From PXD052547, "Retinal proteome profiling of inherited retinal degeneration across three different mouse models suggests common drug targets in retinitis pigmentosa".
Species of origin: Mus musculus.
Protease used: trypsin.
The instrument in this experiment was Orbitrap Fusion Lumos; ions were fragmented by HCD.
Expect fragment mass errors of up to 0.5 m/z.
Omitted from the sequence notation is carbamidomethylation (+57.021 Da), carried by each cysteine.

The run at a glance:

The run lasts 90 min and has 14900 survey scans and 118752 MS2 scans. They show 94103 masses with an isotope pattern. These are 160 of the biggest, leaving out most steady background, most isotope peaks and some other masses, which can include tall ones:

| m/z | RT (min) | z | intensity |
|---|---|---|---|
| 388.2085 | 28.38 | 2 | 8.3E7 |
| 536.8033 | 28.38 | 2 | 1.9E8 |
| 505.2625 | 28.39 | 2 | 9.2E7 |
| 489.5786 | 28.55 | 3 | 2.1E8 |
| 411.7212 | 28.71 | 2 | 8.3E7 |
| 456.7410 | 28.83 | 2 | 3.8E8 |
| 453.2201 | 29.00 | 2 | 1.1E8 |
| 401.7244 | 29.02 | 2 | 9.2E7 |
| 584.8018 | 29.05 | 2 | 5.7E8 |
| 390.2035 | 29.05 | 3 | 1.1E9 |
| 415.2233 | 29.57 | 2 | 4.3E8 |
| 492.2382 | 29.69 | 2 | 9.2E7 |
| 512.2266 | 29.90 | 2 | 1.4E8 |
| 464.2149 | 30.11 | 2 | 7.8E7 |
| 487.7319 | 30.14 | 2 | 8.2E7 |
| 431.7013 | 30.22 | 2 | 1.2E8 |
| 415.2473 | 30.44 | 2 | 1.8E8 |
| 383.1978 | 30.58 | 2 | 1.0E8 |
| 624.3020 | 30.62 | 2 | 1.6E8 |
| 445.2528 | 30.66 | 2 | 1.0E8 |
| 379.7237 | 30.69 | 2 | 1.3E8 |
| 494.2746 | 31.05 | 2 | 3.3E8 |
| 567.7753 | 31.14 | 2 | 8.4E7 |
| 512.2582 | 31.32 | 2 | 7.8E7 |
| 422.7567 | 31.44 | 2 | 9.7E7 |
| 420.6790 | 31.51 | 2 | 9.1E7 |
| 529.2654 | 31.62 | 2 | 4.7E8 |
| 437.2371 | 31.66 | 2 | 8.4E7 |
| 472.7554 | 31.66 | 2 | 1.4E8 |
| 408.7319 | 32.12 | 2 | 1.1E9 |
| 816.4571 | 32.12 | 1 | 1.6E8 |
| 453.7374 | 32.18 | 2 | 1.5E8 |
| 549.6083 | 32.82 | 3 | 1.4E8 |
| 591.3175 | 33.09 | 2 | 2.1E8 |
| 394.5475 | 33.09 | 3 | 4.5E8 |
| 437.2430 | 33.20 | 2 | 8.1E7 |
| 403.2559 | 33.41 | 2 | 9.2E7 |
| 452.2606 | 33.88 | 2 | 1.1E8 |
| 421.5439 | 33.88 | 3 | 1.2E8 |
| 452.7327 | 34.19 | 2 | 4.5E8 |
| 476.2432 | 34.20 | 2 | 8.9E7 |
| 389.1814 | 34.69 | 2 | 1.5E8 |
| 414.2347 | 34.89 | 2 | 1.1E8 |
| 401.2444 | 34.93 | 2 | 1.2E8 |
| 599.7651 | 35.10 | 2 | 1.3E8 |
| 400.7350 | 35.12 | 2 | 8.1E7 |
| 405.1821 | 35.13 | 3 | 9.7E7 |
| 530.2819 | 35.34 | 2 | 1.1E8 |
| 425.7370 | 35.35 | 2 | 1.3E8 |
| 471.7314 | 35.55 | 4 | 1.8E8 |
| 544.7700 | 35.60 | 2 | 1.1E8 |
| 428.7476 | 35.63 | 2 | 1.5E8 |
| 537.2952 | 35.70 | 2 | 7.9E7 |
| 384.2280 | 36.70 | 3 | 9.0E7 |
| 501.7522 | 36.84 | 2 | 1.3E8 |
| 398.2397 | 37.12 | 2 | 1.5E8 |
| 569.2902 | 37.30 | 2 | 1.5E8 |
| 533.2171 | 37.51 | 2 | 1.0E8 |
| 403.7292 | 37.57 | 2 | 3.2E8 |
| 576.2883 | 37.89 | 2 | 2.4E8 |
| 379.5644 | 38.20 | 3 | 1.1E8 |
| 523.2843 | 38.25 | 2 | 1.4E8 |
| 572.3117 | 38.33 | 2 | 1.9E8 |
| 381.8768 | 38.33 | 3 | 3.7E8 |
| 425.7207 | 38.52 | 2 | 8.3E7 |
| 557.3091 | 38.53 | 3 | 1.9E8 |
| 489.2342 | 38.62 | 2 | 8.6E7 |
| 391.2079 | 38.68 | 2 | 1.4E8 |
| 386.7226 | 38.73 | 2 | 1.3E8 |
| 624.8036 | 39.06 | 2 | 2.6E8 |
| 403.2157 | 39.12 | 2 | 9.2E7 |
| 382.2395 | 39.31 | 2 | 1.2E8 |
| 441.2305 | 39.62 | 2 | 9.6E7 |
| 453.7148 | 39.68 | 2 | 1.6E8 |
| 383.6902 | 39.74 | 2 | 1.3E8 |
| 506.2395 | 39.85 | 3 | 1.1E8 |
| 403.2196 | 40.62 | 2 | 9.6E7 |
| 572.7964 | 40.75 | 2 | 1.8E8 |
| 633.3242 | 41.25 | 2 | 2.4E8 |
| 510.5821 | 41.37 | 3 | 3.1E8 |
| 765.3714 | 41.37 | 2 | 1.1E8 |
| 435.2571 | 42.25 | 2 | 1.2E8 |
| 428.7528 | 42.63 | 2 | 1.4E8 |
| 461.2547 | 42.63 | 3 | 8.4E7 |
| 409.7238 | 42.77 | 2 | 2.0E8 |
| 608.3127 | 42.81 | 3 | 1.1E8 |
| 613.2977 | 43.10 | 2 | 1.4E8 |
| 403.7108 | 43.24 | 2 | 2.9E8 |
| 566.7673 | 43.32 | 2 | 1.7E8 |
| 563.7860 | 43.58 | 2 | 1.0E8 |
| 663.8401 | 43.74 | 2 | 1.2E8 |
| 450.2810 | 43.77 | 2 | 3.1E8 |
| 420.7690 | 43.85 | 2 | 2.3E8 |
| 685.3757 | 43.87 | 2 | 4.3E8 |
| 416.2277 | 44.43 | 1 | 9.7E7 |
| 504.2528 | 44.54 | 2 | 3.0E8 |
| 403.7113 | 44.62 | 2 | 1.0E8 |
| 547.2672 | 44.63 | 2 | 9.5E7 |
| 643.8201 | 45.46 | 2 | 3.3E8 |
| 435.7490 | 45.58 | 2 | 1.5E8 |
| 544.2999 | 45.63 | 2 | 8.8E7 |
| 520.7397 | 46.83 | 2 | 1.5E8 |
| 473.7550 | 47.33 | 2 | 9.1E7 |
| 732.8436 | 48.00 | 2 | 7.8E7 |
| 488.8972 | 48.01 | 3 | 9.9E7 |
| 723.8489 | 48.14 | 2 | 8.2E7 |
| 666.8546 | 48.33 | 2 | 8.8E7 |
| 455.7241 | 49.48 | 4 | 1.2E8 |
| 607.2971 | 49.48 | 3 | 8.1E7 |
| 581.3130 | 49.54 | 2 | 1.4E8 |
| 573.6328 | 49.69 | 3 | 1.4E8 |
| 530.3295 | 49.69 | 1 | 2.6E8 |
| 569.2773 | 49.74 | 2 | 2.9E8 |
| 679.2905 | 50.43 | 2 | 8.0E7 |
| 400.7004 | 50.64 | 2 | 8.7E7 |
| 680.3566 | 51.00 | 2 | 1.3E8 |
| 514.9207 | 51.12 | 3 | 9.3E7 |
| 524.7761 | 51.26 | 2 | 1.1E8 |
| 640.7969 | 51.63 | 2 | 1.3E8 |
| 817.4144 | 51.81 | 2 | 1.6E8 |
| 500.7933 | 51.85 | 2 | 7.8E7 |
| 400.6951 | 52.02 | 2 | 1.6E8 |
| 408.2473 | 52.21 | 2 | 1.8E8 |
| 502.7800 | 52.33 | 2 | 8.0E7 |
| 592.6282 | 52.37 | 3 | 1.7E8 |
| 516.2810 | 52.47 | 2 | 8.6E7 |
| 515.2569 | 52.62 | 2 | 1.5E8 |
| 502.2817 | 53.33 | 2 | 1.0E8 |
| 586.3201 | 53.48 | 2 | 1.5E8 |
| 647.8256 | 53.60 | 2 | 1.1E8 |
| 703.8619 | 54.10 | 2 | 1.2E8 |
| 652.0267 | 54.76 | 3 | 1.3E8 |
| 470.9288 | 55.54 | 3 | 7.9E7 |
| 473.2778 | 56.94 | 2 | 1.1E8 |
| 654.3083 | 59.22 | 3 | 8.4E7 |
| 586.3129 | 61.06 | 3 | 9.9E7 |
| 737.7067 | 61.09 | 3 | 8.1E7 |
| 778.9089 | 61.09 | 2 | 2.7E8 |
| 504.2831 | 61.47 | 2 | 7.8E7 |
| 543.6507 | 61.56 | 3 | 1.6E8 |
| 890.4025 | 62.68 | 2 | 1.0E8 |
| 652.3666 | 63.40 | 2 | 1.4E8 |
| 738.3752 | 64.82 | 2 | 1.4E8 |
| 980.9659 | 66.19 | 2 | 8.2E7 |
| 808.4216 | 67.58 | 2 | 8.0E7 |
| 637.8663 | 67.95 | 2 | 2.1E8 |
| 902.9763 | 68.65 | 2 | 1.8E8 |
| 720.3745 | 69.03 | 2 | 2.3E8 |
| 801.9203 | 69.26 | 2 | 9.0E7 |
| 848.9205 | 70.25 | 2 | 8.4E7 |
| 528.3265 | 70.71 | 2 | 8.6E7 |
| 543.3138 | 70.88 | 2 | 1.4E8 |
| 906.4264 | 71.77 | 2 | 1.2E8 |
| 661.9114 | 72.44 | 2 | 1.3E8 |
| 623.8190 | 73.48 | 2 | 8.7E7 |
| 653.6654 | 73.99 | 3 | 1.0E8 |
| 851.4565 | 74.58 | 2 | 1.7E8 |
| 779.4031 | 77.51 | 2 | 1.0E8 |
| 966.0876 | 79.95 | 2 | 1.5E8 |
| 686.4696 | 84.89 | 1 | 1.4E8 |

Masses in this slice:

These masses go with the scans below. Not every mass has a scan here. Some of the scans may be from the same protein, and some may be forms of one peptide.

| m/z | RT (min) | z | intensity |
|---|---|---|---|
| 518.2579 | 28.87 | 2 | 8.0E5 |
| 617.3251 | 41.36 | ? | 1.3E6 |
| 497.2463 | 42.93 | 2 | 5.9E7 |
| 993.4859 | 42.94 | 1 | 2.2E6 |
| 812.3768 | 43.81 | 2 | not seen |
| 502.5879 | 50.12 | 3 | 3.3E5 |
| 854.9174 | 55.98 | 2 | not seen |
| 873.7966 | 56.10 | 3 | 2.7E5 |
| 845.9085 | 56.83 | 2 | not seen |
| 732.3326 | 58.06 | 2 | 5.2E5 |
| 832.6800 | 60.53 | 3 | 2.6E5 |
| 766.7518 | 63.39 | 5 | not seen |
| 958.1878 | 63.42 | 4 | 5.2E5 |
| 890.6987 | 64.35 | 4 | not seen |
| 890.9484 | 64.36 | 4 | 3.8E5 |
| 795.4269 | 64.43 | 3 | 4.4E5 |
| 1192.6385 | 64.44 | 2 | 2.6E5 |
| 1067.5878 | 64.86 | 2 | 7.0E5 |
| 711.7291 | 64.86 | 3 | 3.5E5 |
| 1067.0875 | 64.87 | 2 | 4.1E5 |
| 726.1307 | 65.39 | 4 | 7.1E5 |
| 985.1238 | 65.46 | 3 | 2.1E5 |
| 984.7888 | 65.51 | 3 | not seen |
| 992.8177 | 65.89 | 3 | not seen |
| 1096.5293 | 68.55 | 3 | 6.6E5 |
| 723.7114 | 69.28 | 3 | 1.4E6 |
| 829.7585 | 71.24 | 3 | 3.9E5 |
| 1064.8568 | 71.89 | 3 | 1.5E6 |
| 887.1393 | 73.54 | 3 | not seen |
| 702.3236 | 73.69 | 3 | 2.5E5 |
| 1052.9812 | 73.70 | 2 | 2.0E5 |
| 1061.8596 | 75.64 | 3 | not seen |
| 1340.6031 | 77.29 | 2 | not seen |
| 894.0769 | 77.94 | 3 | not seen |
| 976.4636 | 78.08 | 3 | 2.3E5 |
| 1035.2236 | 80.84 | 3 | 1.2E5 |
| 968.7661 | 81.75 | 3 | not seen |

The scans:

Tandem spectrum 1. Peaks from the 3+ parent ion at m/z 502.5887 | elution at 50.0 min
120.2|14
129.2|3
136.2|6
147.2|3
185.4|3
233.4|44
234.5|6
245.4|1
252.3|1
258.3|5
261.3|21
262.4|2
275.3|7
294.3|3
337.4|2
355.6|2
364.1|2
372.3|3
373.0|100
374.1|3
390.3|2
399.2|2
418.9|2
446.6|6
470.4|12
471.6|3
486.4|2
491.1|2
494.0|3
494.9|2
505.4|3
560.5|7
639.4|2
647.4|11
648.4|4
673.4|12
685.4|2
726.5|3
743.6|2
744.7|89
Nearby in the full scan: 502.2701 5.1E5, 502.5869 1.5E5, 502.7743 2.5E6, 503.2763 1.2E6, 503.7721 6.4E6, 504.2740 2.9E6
Assignments:
129.2 → y1-H2O
147.2 → y1
258.3 → b3
373.0 → y7++
446.6 → y4
673.4 → y6
744.7 → y7
Peptide candidates: {"GTVDCVQ(deam)ARAALDK picked at isotope +1": "less likely", "GTVDCVQARAALDK picked at isotope +2": "less likely", "YQQVQDALGEVQK": "less likely"}
Source protein: Programmed cell death protein 4 (Pdcd4, Q61823), if the peptide is right

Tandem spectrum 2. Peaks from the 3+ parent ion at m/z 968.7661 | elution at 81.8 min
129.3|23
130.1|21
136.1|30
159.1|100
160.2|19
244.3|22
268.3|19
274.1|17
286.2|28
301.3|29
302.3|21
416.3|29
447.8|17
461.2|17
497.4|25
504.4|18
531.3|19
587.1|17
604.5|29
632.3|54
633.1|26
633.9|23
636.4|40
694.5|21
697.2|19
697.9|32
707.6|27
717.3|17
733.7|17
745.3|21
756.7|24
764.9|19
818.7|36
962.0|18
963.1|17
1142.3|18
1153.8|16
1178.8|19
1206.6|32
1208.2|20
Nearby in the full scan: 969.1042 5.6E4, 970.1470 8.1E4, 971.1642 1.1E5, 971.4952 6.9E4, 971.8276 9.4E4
Assignments:
136.1 → Y immonium
159.1 → W immonium
244.3 → y2
286.2 → b3
301.3 → y3
416.3 → y4
461.2 → b9++
531.3 → y5
632.3 → y6
636.4 → b6
697.2 → b13++
756.7 → y13++
1206.6 → b12
Peptide candidates: {"DGIHNVEGVAVDWMGDN(deam)LYWTDDGPK": "about even", "DGIHNVEGVAVDWMGDNLYWTDDGPK picked at isotope +1": "less likely"}
The 1 Da shift has two readings: isotope or deamidation.
Source protein: Prolow-density lipoprotein receptor-related protein 1 (Lrp1, Q91ZX7)

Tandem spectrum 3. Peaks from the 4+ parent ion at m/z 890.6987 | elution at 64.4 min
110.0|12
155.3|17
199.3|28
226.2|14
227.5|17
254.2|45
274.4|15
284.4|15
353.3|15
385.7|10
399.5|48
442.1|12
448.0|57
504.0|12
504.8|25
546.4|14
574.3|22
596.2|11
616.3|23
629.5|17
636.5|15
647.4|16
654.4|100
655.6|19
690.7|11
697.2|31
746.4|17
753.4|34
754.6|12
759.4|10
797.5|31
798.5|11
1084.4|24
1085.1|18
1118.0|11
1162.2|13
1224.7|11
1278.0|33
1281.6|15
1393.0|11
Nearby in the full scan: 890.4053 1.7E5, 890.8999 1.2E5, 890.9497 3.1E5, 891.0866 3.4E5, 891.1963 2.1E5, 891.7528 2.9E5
Assignments:
110.0 → H immonium
226.2 → a2
254.2 → b2
284.4 → y2
399.5 → b6++
448.0 → b7++
636.5 → y6-H2O or b17+++
654.4 → y6
655.6 → y6 13C
690.7 → b12++ or b18+++
697.2 → y14++
753.4 → y7
754.6 → y7 13C
797.5 → b6
798.5 → b6 13C
1084.4 → b19++
1393.0 → y14
Peptide candidates: {"RPHDYQPLPGMSENPSVYVPGVVSTVVPDSAHK": "highly likely"}
Source protein: Splicing factor U2AF 65 kDa subunit (U2af2, P26369)

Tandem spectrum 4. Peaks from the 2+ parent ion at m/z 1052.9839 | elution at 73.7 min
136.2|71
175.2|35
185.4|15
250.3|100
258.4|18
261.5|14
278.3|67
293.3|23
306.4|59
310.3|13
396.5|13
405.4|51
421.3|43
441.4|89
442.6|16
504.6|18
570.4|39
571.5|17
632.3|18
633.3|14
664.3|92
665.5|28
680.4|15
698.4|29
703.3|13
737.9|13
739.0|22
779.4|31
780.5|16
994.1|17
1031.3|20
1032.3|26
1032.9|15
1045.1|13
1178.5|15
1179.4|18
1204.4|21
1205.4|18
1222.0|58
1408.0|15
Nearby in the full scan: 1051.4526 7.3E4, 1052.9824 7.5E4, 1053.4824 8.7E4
Assignments:
136.2 → Y immonium
175.2 → y1
250.3 → a2
278.3 → b2
306.4 → y2
405.4 → y3
441.4 → b3
442.6 → b3 13C
504.6 → y4
570.4 → b4
571.5 → b4 13C
664.3 → y5
665.5 → y5 13C
680.4 → b5-H2O
698.4 → b5
779.4 → y6
780.5 → y6 13C
1222.0 → y10
1408.0 → y11
Peptide candidates: {"NYYEQWGK(carb)LTDCVVMR": "highly likely"}
Source protein: Heterogeneous nuclear ribonucleoproteins A2/B1 (Hnrnpa2b1, O88569)

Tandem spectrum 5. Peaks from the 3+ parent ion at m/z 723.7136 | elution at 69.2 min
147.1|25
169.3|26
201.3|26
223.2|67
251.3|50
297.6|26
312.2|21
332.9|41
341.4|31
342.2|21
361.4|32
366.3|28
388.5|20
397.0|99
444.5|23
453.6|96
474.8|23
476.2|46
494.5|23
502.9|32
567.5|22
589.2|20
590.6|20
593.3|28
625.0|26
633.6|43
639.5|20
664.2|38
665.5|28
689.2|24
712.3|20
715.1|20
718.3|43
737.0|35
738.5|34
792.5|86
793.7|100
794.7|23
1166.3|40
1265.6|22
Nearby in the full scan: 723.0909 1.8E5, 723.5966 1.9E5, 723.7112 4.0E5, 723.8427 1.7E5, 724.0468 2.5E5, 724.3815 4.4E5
Assignments:
147.1 → y1
223.2 → a2
251.3 → b2
297.6 → b5++
332.9 → b6++
361.4 → y3
366.3 → b3
397.0 → b7++
453.6 → b8++
476.2 → y4
502.9 → b9++
567.5 → b10++
589.2 → y5
593.3 → b5
625.0 → b11++
664.2 → b6
689.2 → b12++ or y12++
792.5 → b7
793.7 → y7
794.7 → y7 13C
Peptide candidates: {"LHDINAQLVEDQGFLDTLK": "almost certain"}
Source protein: AP-1 complex subunit beta-1 (Ap1b1, O35643)

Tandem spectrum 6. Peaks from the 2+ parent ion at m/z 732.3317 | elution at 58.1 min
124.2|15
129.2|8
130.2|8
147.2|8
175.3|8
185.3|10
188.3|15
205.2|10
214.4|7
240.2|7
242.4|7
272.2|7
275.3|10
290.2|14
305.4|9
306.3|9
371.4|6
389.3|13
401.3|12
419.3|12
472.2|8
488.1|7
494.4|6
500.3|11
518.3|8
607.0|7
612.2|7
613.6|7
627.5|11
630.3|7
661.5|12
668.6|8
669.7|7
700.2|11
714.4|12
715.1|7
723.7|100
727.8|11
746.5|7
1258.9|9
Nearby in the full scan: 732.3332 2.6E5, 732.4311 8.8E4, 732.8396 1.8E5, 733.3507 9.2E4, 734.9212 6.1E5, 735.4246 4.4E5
Assignments:
175.3 → y1
290.2 → y2 or b2
401.3 → b3-H2O or y3-H2O
419.3 → y3 or b3
500.3 → b4-H2O or y4-H2O
518.3 → b4 or y4
613.6 → b5-H2O
700.2 → b6-H2O
723.7 → p-H2O++
746.5 → y6
Peptide candidates: {"ECEVLSEVVEDR": "about even"}
Source protein: Serine dehydratase-like (Sdsl, Q8R238), if the peptide is right

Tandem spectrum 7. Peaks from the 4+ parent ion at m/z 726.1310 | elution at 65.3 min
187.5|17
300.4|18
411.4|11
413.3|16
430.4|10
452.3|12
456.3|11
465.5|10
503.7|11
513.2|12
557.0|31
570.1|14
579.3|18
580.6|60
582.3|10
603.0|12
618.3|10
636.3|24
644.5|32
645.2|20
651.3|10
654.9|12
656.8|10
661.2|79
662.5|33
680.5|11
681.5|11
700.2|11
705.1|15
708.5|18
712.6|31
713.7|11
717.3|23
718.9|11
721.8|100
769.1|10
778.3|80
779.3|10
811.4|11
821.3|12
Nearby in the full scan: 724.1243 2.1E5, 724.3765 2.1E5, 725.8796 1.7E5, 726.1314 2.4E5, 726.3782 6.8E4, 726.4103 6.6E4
Assignments:
411.4 → y7++
465.5 → b9++
557.0 → b17+++
580.6 → b18+++
618.3 → b19+++
644.5 → b13++
661.2 → y6
712.6 → b15-H2O++
769.1 → b16-H2O++
778.3 → b16++
821.3 → y7
Peptide candidates: {"QVASHVGLHSASIPGILALDLCPSDTNK picked at isotope +1": "highly likely"}
Source protein: Pre-mRNA-processing factor 19 (Prpf19, Q99KP6)

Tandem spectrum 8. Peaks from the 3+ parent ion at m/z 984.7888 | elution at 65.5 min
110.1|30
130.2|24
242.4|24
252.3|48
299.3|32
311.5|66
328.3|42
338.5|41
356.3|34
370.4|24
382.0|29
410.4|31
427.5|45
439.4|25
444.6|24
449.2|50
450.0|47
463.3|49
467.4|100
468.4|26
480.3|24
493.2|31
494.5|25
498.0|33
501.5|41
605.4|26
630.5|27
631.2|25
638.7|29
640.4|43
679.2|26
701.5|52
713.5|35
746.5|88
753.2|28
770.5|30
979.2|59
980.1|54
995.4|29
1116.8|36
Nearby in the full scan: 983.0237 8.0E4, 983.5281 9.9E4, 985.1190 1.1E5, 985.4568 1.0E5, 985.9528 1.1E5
Assignments:
328.3 → b3
338.5 → y2
427.5 → b4
444.6 → y6++
501.5 → y3
630.5 → y4
701.5 → y5
713.5 → b8
746.5 → y12++
770.5 → b9
979.2 → p-H2O+++
995.4 → b12
1116.8 → y9
Peptide candidates: {"QAQVATGGGPGAPPGSQPDYSAAWAEYYR": "almost certain"}
Source protein: Far upstream element-binding protein 2 (Khsrp, Q3U0V1)

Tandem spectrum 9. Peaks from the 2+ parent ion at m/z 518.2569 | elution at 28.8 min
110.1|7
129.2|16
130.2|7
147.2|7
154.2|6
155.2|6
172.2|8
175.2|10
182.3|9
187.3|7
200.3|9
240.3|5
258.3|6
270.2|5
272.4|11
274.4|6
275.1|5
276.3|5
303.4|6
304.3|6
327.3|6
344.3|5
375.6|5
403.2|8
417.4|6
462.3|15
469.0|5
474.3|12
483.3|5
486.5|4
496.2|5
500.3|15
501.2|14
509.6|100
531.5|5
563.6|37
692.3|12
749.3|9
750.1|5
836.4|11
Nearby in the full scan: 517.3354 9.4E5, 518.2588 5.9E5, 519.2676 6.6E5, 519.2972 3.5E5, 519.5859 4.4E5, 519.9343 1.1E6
Assignments:
172.2 → a2
175.2 → y1
200.3 → b2
327.3 → b4-NH3
462.3 → y4
509.6 → p-H2O++
692.3 → y6
749.3 → y7
750.1 → y7 13C
836.4 → y8
Peptide candidates: {"QASGETSSLR": "almost certain"}
Source protein: Zinc finger protein castor homolog 1 (Casz1, Q9CWL2)

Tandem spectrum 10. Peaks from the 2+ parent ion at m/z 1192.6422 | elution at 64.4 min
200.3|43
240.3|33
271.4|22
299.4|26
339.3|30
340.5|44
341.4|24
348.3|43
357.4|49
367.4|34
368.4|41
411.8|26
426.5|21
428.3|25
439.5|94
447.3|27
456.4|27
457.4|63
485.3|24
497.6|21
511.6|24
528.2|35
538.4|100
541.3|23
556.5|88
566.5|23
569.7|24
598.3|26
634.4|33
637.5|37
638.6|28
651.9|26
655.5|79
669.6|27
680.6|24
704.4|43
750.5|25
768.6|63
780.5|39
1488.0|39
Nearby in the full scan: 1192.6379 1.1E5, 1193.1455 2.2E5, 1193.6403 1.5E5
Assignments:
200.3 → b2
271.4 → b3
348.3 → y3
447.3 → y4
457.4 → b5
538.4 → b6-H2O
556.5 → b6
637.5 → b7-H2O
655.5 → b7
704.4 → y6
750.5 → b8-H2O
768.6 → b8
1488.0 → y14
Peptide candidates: {"AQASVVVLEPGTIQTSVQEVNSK": "highly likely"}
Source protein: Basigin (Bsg, P18572)

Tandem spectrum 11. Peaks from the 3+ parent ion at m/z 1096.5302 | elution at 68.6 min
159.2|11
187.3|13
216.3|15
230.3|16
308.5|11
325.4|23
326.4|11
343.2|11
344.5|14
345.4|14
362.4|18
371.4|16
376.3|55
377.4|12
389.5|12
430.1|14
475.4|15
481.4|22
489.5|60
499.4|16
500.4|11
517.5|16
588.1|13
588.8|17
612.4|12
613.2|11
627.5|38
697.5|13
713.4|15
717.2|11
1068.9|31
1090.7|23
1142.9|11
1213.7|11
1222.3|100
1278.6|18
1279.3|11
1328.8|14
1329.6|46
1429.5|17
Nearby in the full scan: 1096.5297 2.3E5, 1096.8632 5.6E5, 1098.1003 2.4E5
Assignments:
159.2 → W immonium
325.4 → b3-H2O
343.2 → b3
376.3 → y3
377.4 → y3 13C
489.5 → y4
627.5 → b5
1090.7 → p-H2O+++
Peptide candidates: {"LNDHFPLVVWQTGSGTQTNM(ox)N(deam)VNEVISNR": "less likely", "LNDHFPLVVWQTGSGTQTNM(ox)NVN(deam)EVISNR": "less likely", "LNDHFPLVVWQTGSGTQTN(deam)M(ox)NVNEVISNR": "less likely", "LNDHFPLVVWQ(deam)TGSGTQTNM(ox)NVNEVISNR": "less likely"}
The fragments leave the site open.
Source protein: Fumarate hydratase, mitochondrial (Fh, P97807), if the peptide is right

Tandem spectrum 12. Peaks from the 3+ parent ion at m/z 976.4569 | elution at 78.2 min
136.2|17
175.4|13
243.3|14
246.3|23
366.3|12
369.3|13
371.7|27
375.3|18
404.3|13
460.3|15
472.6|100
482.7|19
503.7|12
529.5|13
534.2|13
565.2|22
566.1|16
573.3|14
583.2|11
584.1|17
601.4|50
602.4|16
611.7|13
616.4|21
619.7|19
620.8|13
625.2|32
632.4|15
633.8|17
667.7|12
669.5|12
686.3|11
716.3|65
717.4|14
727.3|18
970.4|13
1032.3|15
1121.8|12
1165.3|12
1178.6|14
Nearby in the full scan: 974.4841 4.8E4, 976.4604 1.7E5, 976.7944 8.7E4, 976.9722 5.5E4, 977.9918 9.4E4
Assignments:
136.2 → Y immonium
246.3 → y2
375.3 → y3 or b3
601.4 → y5
602.4 → y5 13C
633.8 → b11++
716.3 → y6
717.4 → y6 13C
Peptide candidates: {"YPNKYESVIATLCEN(deam)LDSLDEPEAR": "less likely"}
Source protein: AP-1 complex subunit beta-1 (Ap1b1, O35643), if the peptide is right

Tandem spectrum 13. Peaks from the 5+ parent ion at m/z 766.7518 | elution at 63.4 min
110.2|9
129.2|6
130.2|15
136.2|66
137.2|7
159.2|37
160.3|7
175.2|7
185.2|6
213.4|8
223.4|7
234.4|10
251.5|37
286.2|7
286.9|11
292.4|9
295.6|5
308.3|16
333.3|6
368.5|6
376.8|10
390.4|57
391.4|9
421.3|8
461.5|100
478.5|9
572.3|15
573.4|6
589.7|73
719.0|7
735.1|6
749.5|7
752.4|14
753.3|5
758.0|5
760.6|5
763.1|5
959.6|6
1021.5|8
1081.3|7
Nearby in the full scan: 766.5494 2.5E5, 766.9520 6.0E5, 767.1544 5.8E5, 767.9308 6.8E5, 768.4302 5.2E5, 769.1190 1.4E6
Assignments:
110.2 → H immonium
136.2 → Y immonium
159.2 → W immonium
175.2 → y1
223.4 → a2
234.4 → b2-NH3
251.5 → b2
295.6 → y6++
308.3 → b3
333.3 → y3
376.8 → y7++
390.4 → y4
391.4 → y4 13C
421.3 → b4
461.5 → y5
478.5 → b5
572.3 → y6-NH3
573.4 → y6-NH3 13C
589.7 → y6
752.4 → y7
753.3 → y7 13C
Peptide candidates: {"LHGLGPEDEGIYHCAPSAWVQHADYSWYQAGSAR picked at isotope +1": "highly likely"}
Source protein: Immunoglobulin superfamily member 8 (Igsf8, Q8R366)

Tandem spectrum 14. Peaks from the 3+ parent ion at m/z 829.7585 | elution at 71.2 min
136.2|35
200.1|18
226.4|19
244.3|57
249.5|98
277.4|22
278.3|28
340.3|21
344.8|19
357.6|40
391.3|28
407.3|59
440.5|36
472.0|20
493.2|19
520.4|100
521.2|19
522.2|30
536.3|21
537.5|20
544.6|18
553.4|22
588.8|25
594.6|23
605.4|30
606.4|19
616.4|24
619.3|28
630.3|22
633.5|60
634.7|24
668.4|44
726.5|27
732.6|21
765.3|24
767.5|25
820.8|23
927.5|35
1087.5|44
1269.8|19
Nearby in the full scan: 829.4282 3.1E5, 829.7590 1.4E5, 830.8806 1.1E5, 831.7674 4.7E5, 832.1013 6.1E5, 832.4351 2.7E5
Assignments:
136.2 → Y immonium
277.4 → b2
391.3 → b3
520.4 → b4
521.2 → b4 13C
544.6 → y9++
616.4 → b5-NH3
633.5 → b5
634.7 → b5 13C
765.3 → y13++
927.5 → y16++
1087.5 → y9
Peptide candidates: {"IYNEIPDINLDVPHSYSVLER picked at isotope +1": "less likely"}
Source protein: Programmed cell death protein 4 (Pdcd4, Q61823), if the peptide is right

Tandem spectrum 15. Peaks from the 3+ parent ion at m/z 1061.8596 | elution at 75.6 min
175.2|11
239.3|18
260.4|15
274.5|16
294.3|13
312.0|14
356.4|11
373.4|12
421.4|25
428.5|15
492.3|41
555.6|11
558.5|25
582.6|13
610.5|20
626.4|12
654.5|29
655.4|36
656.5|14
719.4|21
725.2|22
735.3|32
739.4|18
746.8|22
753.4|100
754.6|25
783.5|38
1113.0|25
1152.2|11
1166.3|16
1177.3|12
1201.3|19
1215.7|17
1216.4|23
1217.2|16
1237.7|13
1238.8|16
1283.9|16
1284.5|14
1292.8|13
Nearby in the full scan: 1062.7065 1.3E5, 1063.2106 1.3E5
Assignments:
175.2 → y1
239.3 → b2
421.4 → y3
492.3 → y4
626.4 → a6
654.5 → b6
655.4 → y5
656.5 → y5 13C
746.8 → b14++
753.4 → b7
783.5 → y6
1215.7 → y21++
1237.7 → y10
Peptide candidates: {"THTQDAVPLTLGQEFSGYVQQVQYAM(ox)VR picked at isotope +1": "highly likely"}
Source protein: Fumarate hydratase, mitochondrial (Fh, P97807)

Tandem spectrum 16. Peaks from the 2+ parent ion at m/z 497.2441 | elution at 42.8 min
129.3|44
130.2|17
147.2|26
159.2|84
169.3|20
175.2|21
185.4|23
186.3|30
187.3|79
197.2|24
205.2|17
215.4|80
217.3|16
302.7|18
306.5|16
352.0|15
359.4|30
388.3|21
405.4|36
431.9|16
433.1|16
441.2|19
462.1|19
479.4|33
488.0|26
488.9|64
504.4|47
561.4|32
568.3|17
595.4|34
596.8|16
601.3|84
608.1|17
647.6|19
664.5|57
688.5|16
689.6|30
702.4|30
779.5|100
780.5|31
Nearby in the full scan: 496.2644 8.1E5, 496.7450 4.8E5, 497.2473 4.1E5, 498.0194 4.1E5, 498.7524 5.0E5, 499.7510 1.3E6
Relative to scan 4, the neutral mass is about 1111.48 Da lighter. Recurring here: scan 4's y1, y2, y3, y4, y5 and y6.
Assignments:
175.2 → y1
187.3 → a2
197.2 → b2-H2O
215.4 → b2
306.5 → y2
388.3 → y3-NH3
405.4 → y3
441.2 → y7++
504.4 → y4
664.5 → y5
688.5 → b6
779.5 → y6
780.5 → y6 13C
Peptide candidates: {"LTDCVVMR": "almost certain"}
Source protein: Heterogeneous nuclear ribonucleoproteins A2/B1 (Hnrnpa2b1, O88569) (or a close relative)

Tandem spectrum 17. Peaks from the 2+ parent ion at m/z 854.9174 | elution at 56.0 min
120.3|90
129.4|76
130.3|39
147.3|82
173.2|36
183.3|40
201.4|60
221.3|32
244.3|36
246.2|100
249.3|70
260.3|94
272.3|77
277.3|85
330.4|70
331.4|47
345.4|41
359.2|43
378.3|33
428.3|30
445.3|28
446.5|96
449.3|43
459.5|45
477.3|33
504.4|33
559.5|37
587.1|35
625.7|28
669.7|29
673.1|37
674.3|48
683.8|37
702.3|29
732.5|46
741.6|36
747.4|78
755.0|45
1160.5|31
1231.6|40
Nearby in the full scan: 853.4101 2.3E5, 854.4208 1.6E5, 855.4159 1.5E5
Assignments:
120.3 → F immonium
147.3 → y1
173.2 → a2
183.3 → b2-H2O
201.4 → b2
246.2 → y2
345.4 → y3
428.3 → y4-H2O
446.5 → y4
459.5 → y8++ or b4-H2O
477.3 → b4
559.5 → y5
674.3 → y6
755.0 → y13++
Peptide candidates: {"VTFEADENEN(deam)ITVVK": "about even", "VTFEADEN(deam)ENITVVK": "less likely", "VTFEADENENITVVK picked at isotope +1": "less likely"}
Source protein: MICOS complex subunit Mic19 (Chchd3, Q9CRB9), if the peptide is right

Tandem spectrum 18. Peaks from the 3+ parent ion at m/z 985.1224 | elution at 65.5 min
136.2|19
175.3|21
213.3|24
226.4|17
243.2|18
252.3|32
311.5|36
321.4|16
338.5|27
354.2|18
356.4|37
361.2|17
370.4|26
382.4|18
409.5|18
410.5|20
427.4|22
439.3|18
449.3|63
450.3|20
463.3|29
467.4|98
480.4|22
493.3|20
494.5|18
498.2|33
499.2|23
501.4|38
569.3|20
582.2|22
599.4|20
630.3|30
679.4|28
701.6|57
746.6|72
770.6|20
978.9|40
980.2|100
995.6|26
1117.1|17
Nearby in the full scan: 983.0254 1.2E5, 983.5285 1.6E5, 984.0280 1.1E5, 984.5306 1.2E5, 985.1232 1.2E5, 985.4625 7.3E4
Assignments:
136.2 → Y immonium
175.3 → y1
321.4 → y2-NH3
338.5 → y2
409.5 → b4-H2O
410.5 → b4-NH3
427.4 → b4
498.2 → b5
501.4 → y3
599.4 → b6
630.3 → y4
701.6 → y5
746.6 → y12++
770.6 → b9
980.2 → y17++
995.6 → b12
Peptide candidates: {"QAQVATGGGPGAPPGSQ(deam)PDYSAAWAEYYR": "less likely"}
Source protein: Far upstream element-binding protein 2 (Khsrp, Q3U0V1), if the peptide is right

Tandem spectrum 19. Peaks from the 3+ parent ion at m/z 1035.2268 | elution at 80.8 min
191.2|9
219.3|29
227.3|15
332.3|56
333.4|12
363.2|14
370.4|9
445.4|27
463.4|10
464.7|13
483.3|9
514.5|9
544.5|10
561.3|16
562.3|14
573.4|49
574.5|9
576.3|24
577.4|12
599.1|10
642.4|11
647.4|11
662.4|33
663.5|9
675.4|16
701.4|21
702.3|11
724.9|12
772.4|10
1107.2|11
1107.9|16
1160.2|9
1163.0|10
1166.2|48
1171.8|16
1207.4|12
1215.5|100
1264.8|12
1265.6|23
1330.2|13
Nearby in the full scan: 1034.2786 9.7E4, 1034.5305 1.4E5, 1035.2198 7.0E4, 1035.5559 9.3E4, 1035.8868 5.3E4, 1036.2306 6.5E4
Assignments:
191.2 → a2
219.3 → b2
332.3 → b3
363.2 → y3
445.4 → b4
464.7 → y8++
573.4 → y5
574.5 → y5 13C
576.3 → b5
577.4 → b5 13C
599.1 → y11++ or y16+++
647.4 → a6
675.4 → b6
701.4 → y6
702.3 → y6 13C
1107.9 → y19++
1171.8 → y20++
1215.5 → y21++
1264.8 → y22++
1330.2 → y23++
Peptide candidates: {"AFLLMVSQYQQPQEN(deam)EVAVLLKPISEK": "less likely", "AFLLMVSQ(deam)YQQPQENEVAVLLKPISEK": "less likely", "AFLLMVSQYQQPQENEVAVLLKPISEK picked at isotope +1": "less likely", "AFLLMVSQYQ(deam)QPQENEVAVLLKPISEK": "less likely"}
Source protein: Adenylyl cyclase-associated protein 2 (Cap2, Q9CYT6), if the peptide is right

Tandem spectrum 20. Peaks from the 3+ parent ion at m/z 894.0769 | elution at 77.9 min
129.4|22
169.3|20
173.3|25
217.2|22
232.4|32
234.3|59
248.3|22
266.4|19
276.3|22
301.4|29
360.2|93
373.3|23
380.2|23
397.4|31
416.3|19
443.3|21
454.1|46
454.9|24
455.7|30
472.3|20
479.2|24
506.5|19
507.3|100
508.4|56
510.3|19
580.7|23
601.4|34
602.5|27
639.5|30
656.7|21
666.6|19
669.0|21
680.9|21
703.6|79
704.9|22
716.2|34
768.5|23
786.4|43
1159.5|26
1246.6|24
Assignments:
217.2 → y2-NH3
232.4 → b2
234.3 → y2
301.4 → y5++
360.2 → b3
380.2 → y3-NH3
397.4 → y3
454.1 → y4
479.2 → a4
507.3 → b4
601.4 → y5
703.6 → y13++
786.4 → y7
1246.6 → a11
Peptide candidates: {"ACQFPVSLLEECSGVTDANFGYSK picked at isotope +1": "about even", "ACQFPVSLLEECSGVTDAN(deam)FGYSK": "less likely"}
The 1 Da shift has two readings: isotope or deamidation.
Source protein: Sodium/potassium-transporting ATPase subunit beta-3 (Atp1b3, P97370)

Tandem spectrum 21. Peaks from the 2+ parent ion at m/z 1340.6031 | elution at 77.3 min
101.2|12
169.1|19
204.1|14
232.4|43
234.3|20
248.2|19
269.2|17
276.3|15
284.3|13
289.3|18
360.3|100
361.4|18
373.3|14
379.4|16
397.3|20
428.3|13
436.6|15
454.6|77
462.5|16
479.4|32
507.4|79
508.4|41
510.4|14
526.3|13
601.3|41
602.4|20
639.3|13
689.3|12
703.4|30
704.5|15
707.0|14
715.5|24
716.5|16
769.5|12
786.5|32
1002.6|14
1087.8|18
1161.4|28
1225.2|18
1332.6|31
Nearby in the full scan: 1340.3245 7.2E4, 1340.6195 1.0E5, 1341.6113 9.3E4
Assignments:
204.1 → a2
232.4 → b2
234.3 → y2
360.3 → b3
361.4 → b3 13C
379.4 → y3-H2O
397.3 → y3
454.6 → y4
479.4 → a4
507.4 → b4
601.3 → y5
602.4 → y5 13C
703.4 → b6
704.5 → b6 13C
715.5 → y6
769.5 → y7-NH3
786.5 → y7
1002.6 → y9
Peptide candidates: {"ACQFPVSLLEECSGVTDANFGYSK picked at isotope +1": "less likely", "ACQ(deam)FPVSLLEECSGVTDANFGYSK": "less likely"}
Source protein: Sodium/potassium-transporting ATPase subunit beta-3 (Atp1b3, P97370), if the peptide is right

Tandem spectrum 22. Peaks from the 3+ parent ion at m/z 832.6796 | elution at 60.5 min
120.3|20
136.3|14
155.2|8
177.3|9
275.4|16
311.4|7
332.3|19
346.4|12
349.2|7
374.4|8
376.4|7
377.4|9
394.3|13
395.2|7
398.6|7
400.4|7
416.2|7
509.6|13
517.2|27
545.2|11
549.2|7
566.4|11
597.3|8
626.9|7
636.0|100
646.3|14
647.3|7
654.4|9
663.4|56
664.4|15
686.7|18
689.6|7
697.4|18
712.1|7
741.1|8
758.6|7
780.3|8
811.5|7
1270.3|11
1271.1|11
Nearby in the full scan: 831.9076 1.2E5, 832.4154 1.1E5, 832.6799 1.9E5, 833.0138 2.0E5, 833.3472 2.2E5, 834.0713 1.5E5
Assignments:
120.3 → F immonium
136.3 → Y immonium
177.3 → a2
332.3 → y7++
346.4 → y4
349.2 → a4
416.2 → b5-H2O
566.4 → y6
597.3 → b6
646.3 → y7-NH3
647.3 → y7-NH3 13C
663.4 → y7
664.4 → y7 13C
686.7 → b16++
697.4 → y16++
Peptide candidates: {"GFGDGYN(deam)GYGGGPGGGNFGGSPGYGGGR": "about even"}
Source protein: Heterogeneous nuclear ribonucleoproteins A2/B1 (Hnrnpa2b1, O88569), if the peptide is right

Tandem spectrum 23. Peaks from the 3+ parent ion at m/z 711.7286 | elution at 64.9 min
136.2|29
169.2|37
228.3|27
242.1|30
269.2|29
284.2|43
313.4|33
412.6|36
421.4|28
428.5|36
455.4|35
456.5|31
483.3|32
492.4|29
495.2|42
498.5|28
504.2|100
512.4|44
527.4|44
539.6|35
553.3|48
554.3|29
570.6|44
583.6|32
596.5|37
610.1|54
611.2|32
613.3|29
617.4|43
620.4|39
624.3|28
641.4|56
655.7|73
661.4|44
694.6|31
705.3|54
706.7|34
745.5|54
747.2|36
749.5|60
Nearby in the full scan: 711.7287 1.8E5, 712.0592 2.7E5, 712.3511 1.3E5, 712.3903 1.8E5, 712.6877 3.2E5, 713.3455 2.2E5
Assignments:
228.3 → b3
455.4 → b10++
504.2 → y4 or b11++
553.3 → b12++
610.1 → b13++
613.3 → y11++
617.4 → y5
624.3 → b7-NH3
641.4 → b7
745.5 → y6
747.2 → y14++
Peptide candidates: {"LGGLTQAPGNPVLAVQINQDK": "highly likely"}
Source protein: Splicing factor U2AF 65 kDa subunit (U2af2, P26369)

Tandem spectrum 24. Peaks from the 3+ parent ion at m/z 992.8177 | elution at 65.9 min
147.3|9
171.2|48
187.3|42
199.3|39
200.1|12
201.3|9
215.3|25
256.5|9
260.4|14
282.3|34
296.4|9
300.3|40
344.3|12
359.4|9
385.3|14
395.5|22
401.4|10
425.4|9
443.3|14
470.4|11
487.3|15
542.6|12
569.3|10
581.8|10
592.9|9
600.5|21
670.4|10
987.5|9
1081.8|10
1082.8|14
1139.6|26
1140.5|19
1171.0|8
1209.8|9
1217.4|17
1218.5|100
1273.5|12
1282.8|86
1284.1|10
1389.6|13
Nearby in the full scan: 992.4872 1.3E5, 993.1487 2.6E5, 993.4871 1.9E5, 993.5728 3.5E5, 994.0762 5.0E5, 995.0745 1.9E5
Assignments:
147.3 → y1
171.2 → a2
199.3 → b2
260.4 → y2
282.3 → b3-H2O
300.3 → b3
359.4 → y3
395.5 → b4-H2O
470.4 → y4-NH3
487.3 → y4
542.6 → b5
600.5 → y5
1139.6 → y20++
1389.6 → y25++
Peptide candidates: {"VVTIEGVDSNMCCGTHVSNLSDLQVIK picked at isotope +1": "more likely than not", "VVTIEGVDSNMCCGTHVSN(deam)LSDLQVIK": "less likely", "VVTIEGVDSN(deam)MCCGTHVSNLSDLQVIK": "less likely"}
Source protein: Alanyl-tRNA editing protein Aarsd1 (Aarsd1, Q3THG9)

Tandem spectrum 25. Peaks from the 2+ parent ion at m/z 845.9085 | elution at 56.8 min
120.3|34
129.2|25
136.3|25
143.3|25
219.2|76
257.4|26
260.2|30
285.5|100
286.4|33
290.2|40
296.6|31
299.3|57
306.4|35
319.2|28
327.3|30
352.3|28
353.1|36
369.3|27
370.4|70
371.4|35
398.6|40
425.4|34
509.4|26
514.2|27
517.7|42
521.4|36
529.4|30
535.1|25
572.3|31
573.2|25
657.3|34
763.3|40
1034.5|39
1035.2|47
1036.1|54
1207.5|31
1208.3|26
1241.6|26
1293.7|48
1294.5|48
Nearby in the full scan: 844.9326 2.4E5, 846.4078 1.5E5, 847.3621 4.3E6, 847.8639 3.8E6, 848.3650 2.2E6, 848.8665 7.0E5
Assignments:
129.2 → b2
257.4 → a4
285.5 → b4
306.4 → y2
370.4 → a5
398.6 → b5
514.2 → a7
521.4 → y4
657.3 → b8
763.3 → y6
1034.5 → y9
1293.7 → y12
1294.5 → y12 13C
Peptide candidates: {"GAVGLSGDPSSLESQMR": "highly likely"}
Source protein: Nesprin-1 (Syne1, Q6ZWR6)

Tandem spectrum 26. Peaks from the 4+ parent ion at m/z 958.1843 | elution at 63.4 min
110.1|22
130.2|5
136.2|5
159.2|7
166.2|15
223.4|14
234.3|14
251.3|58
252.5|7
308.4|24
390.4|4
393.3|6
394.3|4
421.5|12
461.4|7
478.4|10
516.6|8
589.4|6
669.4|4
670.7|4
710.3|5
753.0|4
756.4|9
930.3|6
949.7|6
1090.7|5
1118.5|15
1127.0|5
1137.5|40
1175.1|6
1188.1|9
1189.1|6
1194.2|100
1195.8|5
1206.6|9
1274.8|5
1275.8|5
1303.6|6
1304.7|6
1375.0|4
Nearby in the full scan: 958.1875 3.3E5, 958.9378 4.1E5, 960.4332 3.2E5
Assignments:
110.1 → H immonium
136.2 → Y immonium
159.2 → W immonium
223.4 → a2
234.3 → b2-NH3
251.3 → b2
308.4 → b3
390.4 → y4
393.3 → a4
421.5 → b4
461.4 → y5
478.4 → b5
589.4 → y6
710.3 → b13++
756.4 → y13++
1118.5 → b11
1274.8 → y22++
1303.6 → y11
1304.7 → y11 13C
1375.0 → y12
Peptide candidates: {"LHGLGPEDEGIYHCAPSAWVQHADYSWYQAGSAR picked at isotope +1": "about even", "LHGLGPEDEGIYHCAPSAWVQ(deam)HADYSWYQAGSAR": "less likely"}
The 1 Da shift has two readings: isotope or deamidation.
Source protein: Immunoglobulin superfamily member 8 (Igsf8, Q8R366), if the peptide is right

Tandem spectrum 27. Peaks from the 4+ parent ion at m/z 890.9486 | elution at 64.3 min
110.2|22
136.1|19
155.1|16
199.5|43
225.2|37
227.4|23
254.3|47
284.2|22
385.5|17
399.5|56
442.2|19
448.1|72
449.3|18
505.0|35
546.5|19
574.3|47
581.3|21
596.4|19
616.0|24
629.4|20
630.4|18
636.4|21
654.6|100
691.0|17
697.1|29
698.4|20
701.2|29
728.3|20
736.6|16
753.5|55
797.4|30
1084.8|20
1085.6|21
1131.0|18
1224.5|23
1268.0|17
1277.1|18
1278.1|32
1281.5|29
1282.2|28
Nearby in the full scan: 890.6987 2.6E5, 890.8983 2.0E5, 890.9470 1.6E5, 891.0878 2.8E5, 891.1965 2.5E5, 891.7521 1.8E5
Assignments:
110.2 → H immonium
136.1 → Y immonium
254.3 → b2
284.2 → y2
399.5 → b6++
442.2 → y4
448.1 → b7++
581.3 → b10++
636.4 → y6-H2O or b17+++
654.6 → y6
697.1 → y14++
753.5 → y7
797.4 → b6
1084.8 → b19++
1277.1 → y25++
Peptide candidates: {"RPHDYQPLPGMSENPSVYVPGVVSTVVPDSAHK picked at isotope +1": "less likely"}
Source protein: Splicing factor U2AF 65 kDa subunit (U2af2, P26369), if the peptide is right

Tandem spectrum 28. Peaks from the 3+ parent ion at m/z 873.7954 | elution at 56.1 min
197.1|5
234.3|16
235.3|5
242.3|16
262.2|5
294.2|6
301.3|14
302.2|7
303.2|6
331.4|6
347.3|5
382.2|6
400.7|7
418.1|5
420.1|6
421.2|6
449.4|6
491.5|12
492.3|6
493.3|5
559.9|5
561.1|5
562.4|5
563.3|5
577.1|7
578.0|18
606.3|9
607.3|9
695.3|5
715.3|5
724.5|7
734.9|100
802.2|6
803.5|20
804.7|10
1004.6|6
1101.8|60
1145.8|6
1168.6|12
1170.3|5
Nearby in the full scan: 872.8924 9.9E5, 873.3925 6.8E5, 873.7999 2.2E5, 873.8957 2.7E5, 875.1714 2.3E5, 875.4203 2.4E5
Assignments: no ion series assigned
Peptide candidates: no confident match

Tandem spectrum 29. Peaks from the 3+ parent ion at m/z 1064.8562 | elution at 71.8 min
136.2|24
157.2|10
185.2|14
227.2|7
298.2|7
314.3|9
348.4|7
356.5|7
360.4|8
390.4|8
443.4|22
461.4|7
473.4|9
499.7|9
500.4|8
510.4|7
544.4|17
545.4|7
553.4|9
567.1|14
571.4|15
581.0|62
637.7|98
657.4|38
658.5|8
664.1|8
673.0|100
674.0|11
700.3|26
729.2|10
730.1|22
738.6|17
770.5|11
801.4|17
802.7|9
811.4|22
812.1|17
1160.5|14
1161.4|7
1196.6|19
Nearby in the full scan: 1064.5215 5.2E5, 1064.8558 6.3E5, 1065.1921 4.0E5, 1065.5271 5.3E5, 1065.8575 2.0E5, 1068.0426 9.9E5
Assignments:
136.2 → Y immonium
157.2 → a2
185.2 → b2
314.3 → b3
390.4 → y3
443.4 → b4
500.4 → b5
553.4 → b6-H2O
571.4 → b6
581.0 → b11++
637.7 → b12++
673.0 → b13++
700.3 → b7
801.4 → b8
802.7 → y15-H2O++
811.4 → y15++
1160.5 → b11
1161.4 → b11 13C
1196.6 → y22++
Peptide candidates: {"SPEEGAETPVYLALLPPDAEGPHGQFVQDK picked at isotope +1": "more likely than not", "SPEEGAETPVYLALLPPDAEGPHGQ(deam)FVQDK": "less likely", "SPEEGAETPVYLALLPPDAEGPHGQFVQ(deam)DK": "less likely"}
Source protein: Carbonyl reductase [NADPH] 1 (Cbr1, P48758)

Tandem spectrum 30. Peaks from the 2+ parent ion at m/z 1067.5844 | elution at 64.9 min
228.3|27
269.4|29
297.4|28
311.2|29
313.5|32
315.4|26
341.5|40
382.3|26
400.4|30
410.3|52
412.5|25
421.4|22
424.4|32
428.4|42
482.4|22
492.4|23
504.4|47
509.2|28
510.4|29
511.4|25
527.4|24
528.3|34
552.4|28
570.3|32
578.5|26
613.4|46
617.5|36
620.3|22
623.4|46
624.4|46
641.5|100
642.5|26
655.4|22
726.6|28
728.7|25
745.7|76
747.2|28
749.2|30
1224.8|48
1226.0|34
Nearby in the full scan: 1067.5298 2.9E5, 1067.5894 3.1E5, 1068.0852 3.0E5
Assignments:
228.3 → b3
341.5 → b4
424.4 → b5-H2O
504.4 → y4
552.4 → b6-H2O
570.3 → b6
617.5 → y5
623.4 → b7-H2O
641.5 → b7
642.5 → b7 13C
745.7 → y6
747.2 → y14++
1224.8 → y11
1226.0 → y11 13C
Peptide candidates: {"LGGLTQAPGNPVLAVQINQDK picked at isotope +1": "about even", "LGGLTQAPGN(deam)PVLAVQINQDK": "less likely"}
The 1 Da shift has two readings: isotope or deamidation.
Source protein: Splicing factor U2AF 65 kDa subunit (U2af2, P26369)

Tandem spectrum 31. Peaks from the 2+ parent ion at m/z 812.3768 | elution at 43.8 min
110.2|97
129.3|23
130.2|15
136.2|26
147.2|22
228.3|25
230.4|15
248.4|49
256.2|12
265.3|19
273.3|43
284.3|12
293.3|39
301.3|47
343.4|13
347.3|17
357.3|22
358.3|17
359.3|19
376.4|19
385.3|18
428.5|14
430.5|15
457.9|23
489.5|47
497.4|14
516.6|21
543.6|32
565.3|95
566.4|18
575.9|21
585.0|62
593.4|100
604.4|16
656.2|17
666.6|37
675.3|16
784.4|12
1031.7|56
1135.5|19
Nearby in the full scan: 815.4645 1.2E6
Assignments:
110.2 → H immonium
129.3 → y1-H2O
147.2 → y1
230.4 → y2-H2O
248.4 → y2
265.3 → a2
293.3 → b2
359.3 → y3-NH3
376.4 → y3
428.5 → a3
489.5 → y4
516.6 → y9++
565.3 → a4
585.0 → y10++
593.4 → b4
604.4 → y5
666.6 → y11++
675.3 → y6
1031.7 → y9
1135.5 → b9
Peptide candidates: {"YEYHPVCADLQTK": "almost certain"}
Source protein: MICOS complex subunit Mic19 (Chchd3, Q9CRB9)

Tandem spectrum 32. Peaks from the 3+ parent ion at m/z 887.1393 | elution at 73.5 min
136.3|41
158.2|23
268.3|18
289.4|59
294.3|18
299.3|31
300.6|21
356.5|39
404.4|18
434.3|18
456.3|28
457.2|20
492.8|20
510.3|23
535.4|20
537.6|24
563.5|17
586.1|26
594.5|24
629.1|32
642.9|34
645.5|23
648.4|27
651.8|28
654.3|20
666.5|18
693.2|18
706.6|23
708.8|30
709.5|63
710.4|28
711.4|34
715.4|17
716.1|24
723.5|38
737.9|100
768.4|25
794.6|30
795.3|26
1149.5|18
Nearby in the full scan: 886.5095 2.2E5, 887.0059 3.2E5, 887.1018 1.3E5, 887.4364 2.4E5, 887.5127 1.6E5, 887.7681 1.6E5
Assignments: no ion series assigned
Peptide candidates: no confident match

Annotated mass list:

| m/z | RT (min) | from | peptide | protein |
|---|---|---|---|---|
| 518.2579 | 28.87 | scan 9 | QASGETSSLR | Casz1 |
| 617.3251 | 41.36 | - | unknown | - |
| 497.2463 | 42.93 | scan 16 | LTDCVVMR | Hnrnpa2b1 (or a close relative) |
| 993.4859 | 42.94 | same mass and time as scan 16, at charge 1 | LTDCVVMR | Hnrnpa2b1 (or a close relative) |
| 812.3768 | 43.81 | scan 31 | YEYHPVCADLQTK | Chchd3 |
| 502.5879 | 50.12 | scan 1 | GTVDCVQ(deam)ARAALDK picked at isotope +1 (only a guess) | Pdcd4, if the peptide is right |
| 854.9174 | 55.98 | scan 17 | VTFEADENEN(deam)ITVVK (uncertain) | Chchd3, if the peptide is right |
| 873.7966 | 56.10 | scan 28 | unknown | - |
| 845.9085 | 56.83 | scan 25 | GAVGLSGDPSSLESQMR | Syne1 |
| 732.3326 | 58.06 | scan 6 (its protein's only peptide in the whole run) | ECEVLSEVVEDR (uncertain) | Sdsl, if the peptide is right (rests on one peptide) |
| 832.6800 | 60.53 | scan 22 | GFGDGYN(deam)GYGGGPGGGNFGGSPGYGGGR (only a guess) | Hnrnpa2b1, if the peptide is right |
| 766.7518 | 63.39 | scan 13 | LHGLGPEDEGIYHCAPSAWVQHADYSWYQAGSAR picked at isotope +1 | Igsf8 |
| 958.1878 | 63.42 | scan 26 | LHGLGPEDEGIYHCAPSAWVQHADYSWYQAGSAR picked at isotope +1 (only a guess) | Igsf8, if the peptide is right |
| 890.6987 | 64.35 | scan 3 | RPHDYQPLPGMSENPSVYVPGVVSTVVPDSAHK | U2af2 |
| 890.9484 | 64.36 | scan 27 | RPHDYQPLPGMSENPSVYVPGVVSTVVPDSAHK picked at isotope +1 (only a guess) | U2af2, if the peptide is right |
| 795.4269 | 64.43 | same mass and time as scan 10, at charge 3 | AQASVVVLEPGTIQTSVQEVNSK | Bsg |
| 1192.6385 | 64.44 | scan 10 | AQASVVVLEPGTIQTSVQEVNSK | Bsg |
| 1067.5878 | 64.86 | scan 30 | LGGLTQAPGNPVLAVQINQDK picked at isotope +1 (uncertain) | U2af2 |
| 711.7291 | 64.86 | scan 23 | LGGLTQAPGNPVLAVQINQDK | U2af2 |
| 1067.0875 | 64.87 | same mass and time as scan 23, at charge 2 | LGGLTQAPGNPVLAVQINQDK | U2af2 |
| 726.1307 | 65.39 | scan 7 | QVASHVGLHSASIPGILALDLCPSDTNK picked at isotope +1 | Prpf19 |
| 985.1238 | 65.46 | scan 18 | QAQVATGGGPGAPPGSQ(deam)PDYSAAWAEYYR (only a guess) | Khsrp, if the peptide is right |
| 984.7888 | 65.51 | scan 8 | QAQVATGGGPGAPPGSQPDYSAAWAEYYR | Khsrp |
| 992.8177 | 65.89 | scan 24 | VVTIEGVDSNMCCGTHVSNLSDLQVIK picked at isotope +1 (modification uncertain) | Aarsd1 |
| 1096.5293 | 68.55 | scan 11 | LNDHFPLVVWQTGSGTQTNM(ox)N(deam)VNEVISNR (only a guess) | Fh, if the peptide is right |
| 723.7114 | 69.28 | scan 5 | LHDINAQLVEDQGFLDTLK | Ap1b1 |
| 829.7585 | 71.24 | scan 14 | IYNEIPDINLDVPHSYSVLER picked at isotope +1 (only a guess) | Pdcd4, if the peptide is right |
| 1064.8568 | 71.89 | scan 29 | SPEEGAETPVYLALLPPDAEGPHGQFVQDK picked at isotope +1 (modification uncertain) | Cbr1 |
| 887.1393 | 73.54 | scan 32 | unknown | - |
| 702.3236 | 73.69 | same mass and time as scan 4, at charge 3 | NYYEQWGK(carb)LTDCVVMR | Hnrnpa2b1 |
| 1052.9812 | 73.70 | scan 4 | NYYEQWGK(carb)LTDCVVMR | Hnrnpa2b1 |
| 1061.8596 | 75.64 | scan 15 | THTQDAVPLTLGQEFSGYVQQVQYAM(ox)VR picked at isotope +1 | Fh |
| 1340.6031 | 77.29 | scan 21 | ACQFPVSLLEECSGVTDANFGYSK picked at isotope +1 (only a guess) | Atp1b3, if the peptide is right |
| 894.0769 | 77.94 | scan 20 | ACQFPVSLLEECSGVTDANFGYSK picked at isotope +1 (uncertain) | Atp1b3 |
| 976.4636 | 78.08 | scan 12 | YPNKYESVIATLCEN(deam)LDSLDEPEAR (only a guess) | Ap1b1, if the peptide is right |
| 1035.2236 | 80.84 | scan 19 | AFLLMVSQYQQPQEN(deam)EVAVLLKPISEK (only a guess) | Cap2, if the peptide is right |
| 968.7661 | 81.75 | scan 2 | DGIHNVEGVAVDWMGDN(deam)LYWTDDGPK (uncertain) | Lrp1 |

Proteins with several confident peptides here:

- Scans 3, 23 and 30: 2 peptides of Splicing factor U2AF 65 kDa subunit (U2af2, P26369). These scans cover residues 175-195 and 228-260 of its 475 residues. Scan 27 may belong here too.
- Scans 4 and 16: 2 peptides of Heterogeneous nuclear ribonucleoproteins A2/B1 (Hnrnpa2b1, O88569). These scans cover residues 39-54 of its 353 residues. 1 of the peptides could also come from a close relative. Scan 22 may belong here too.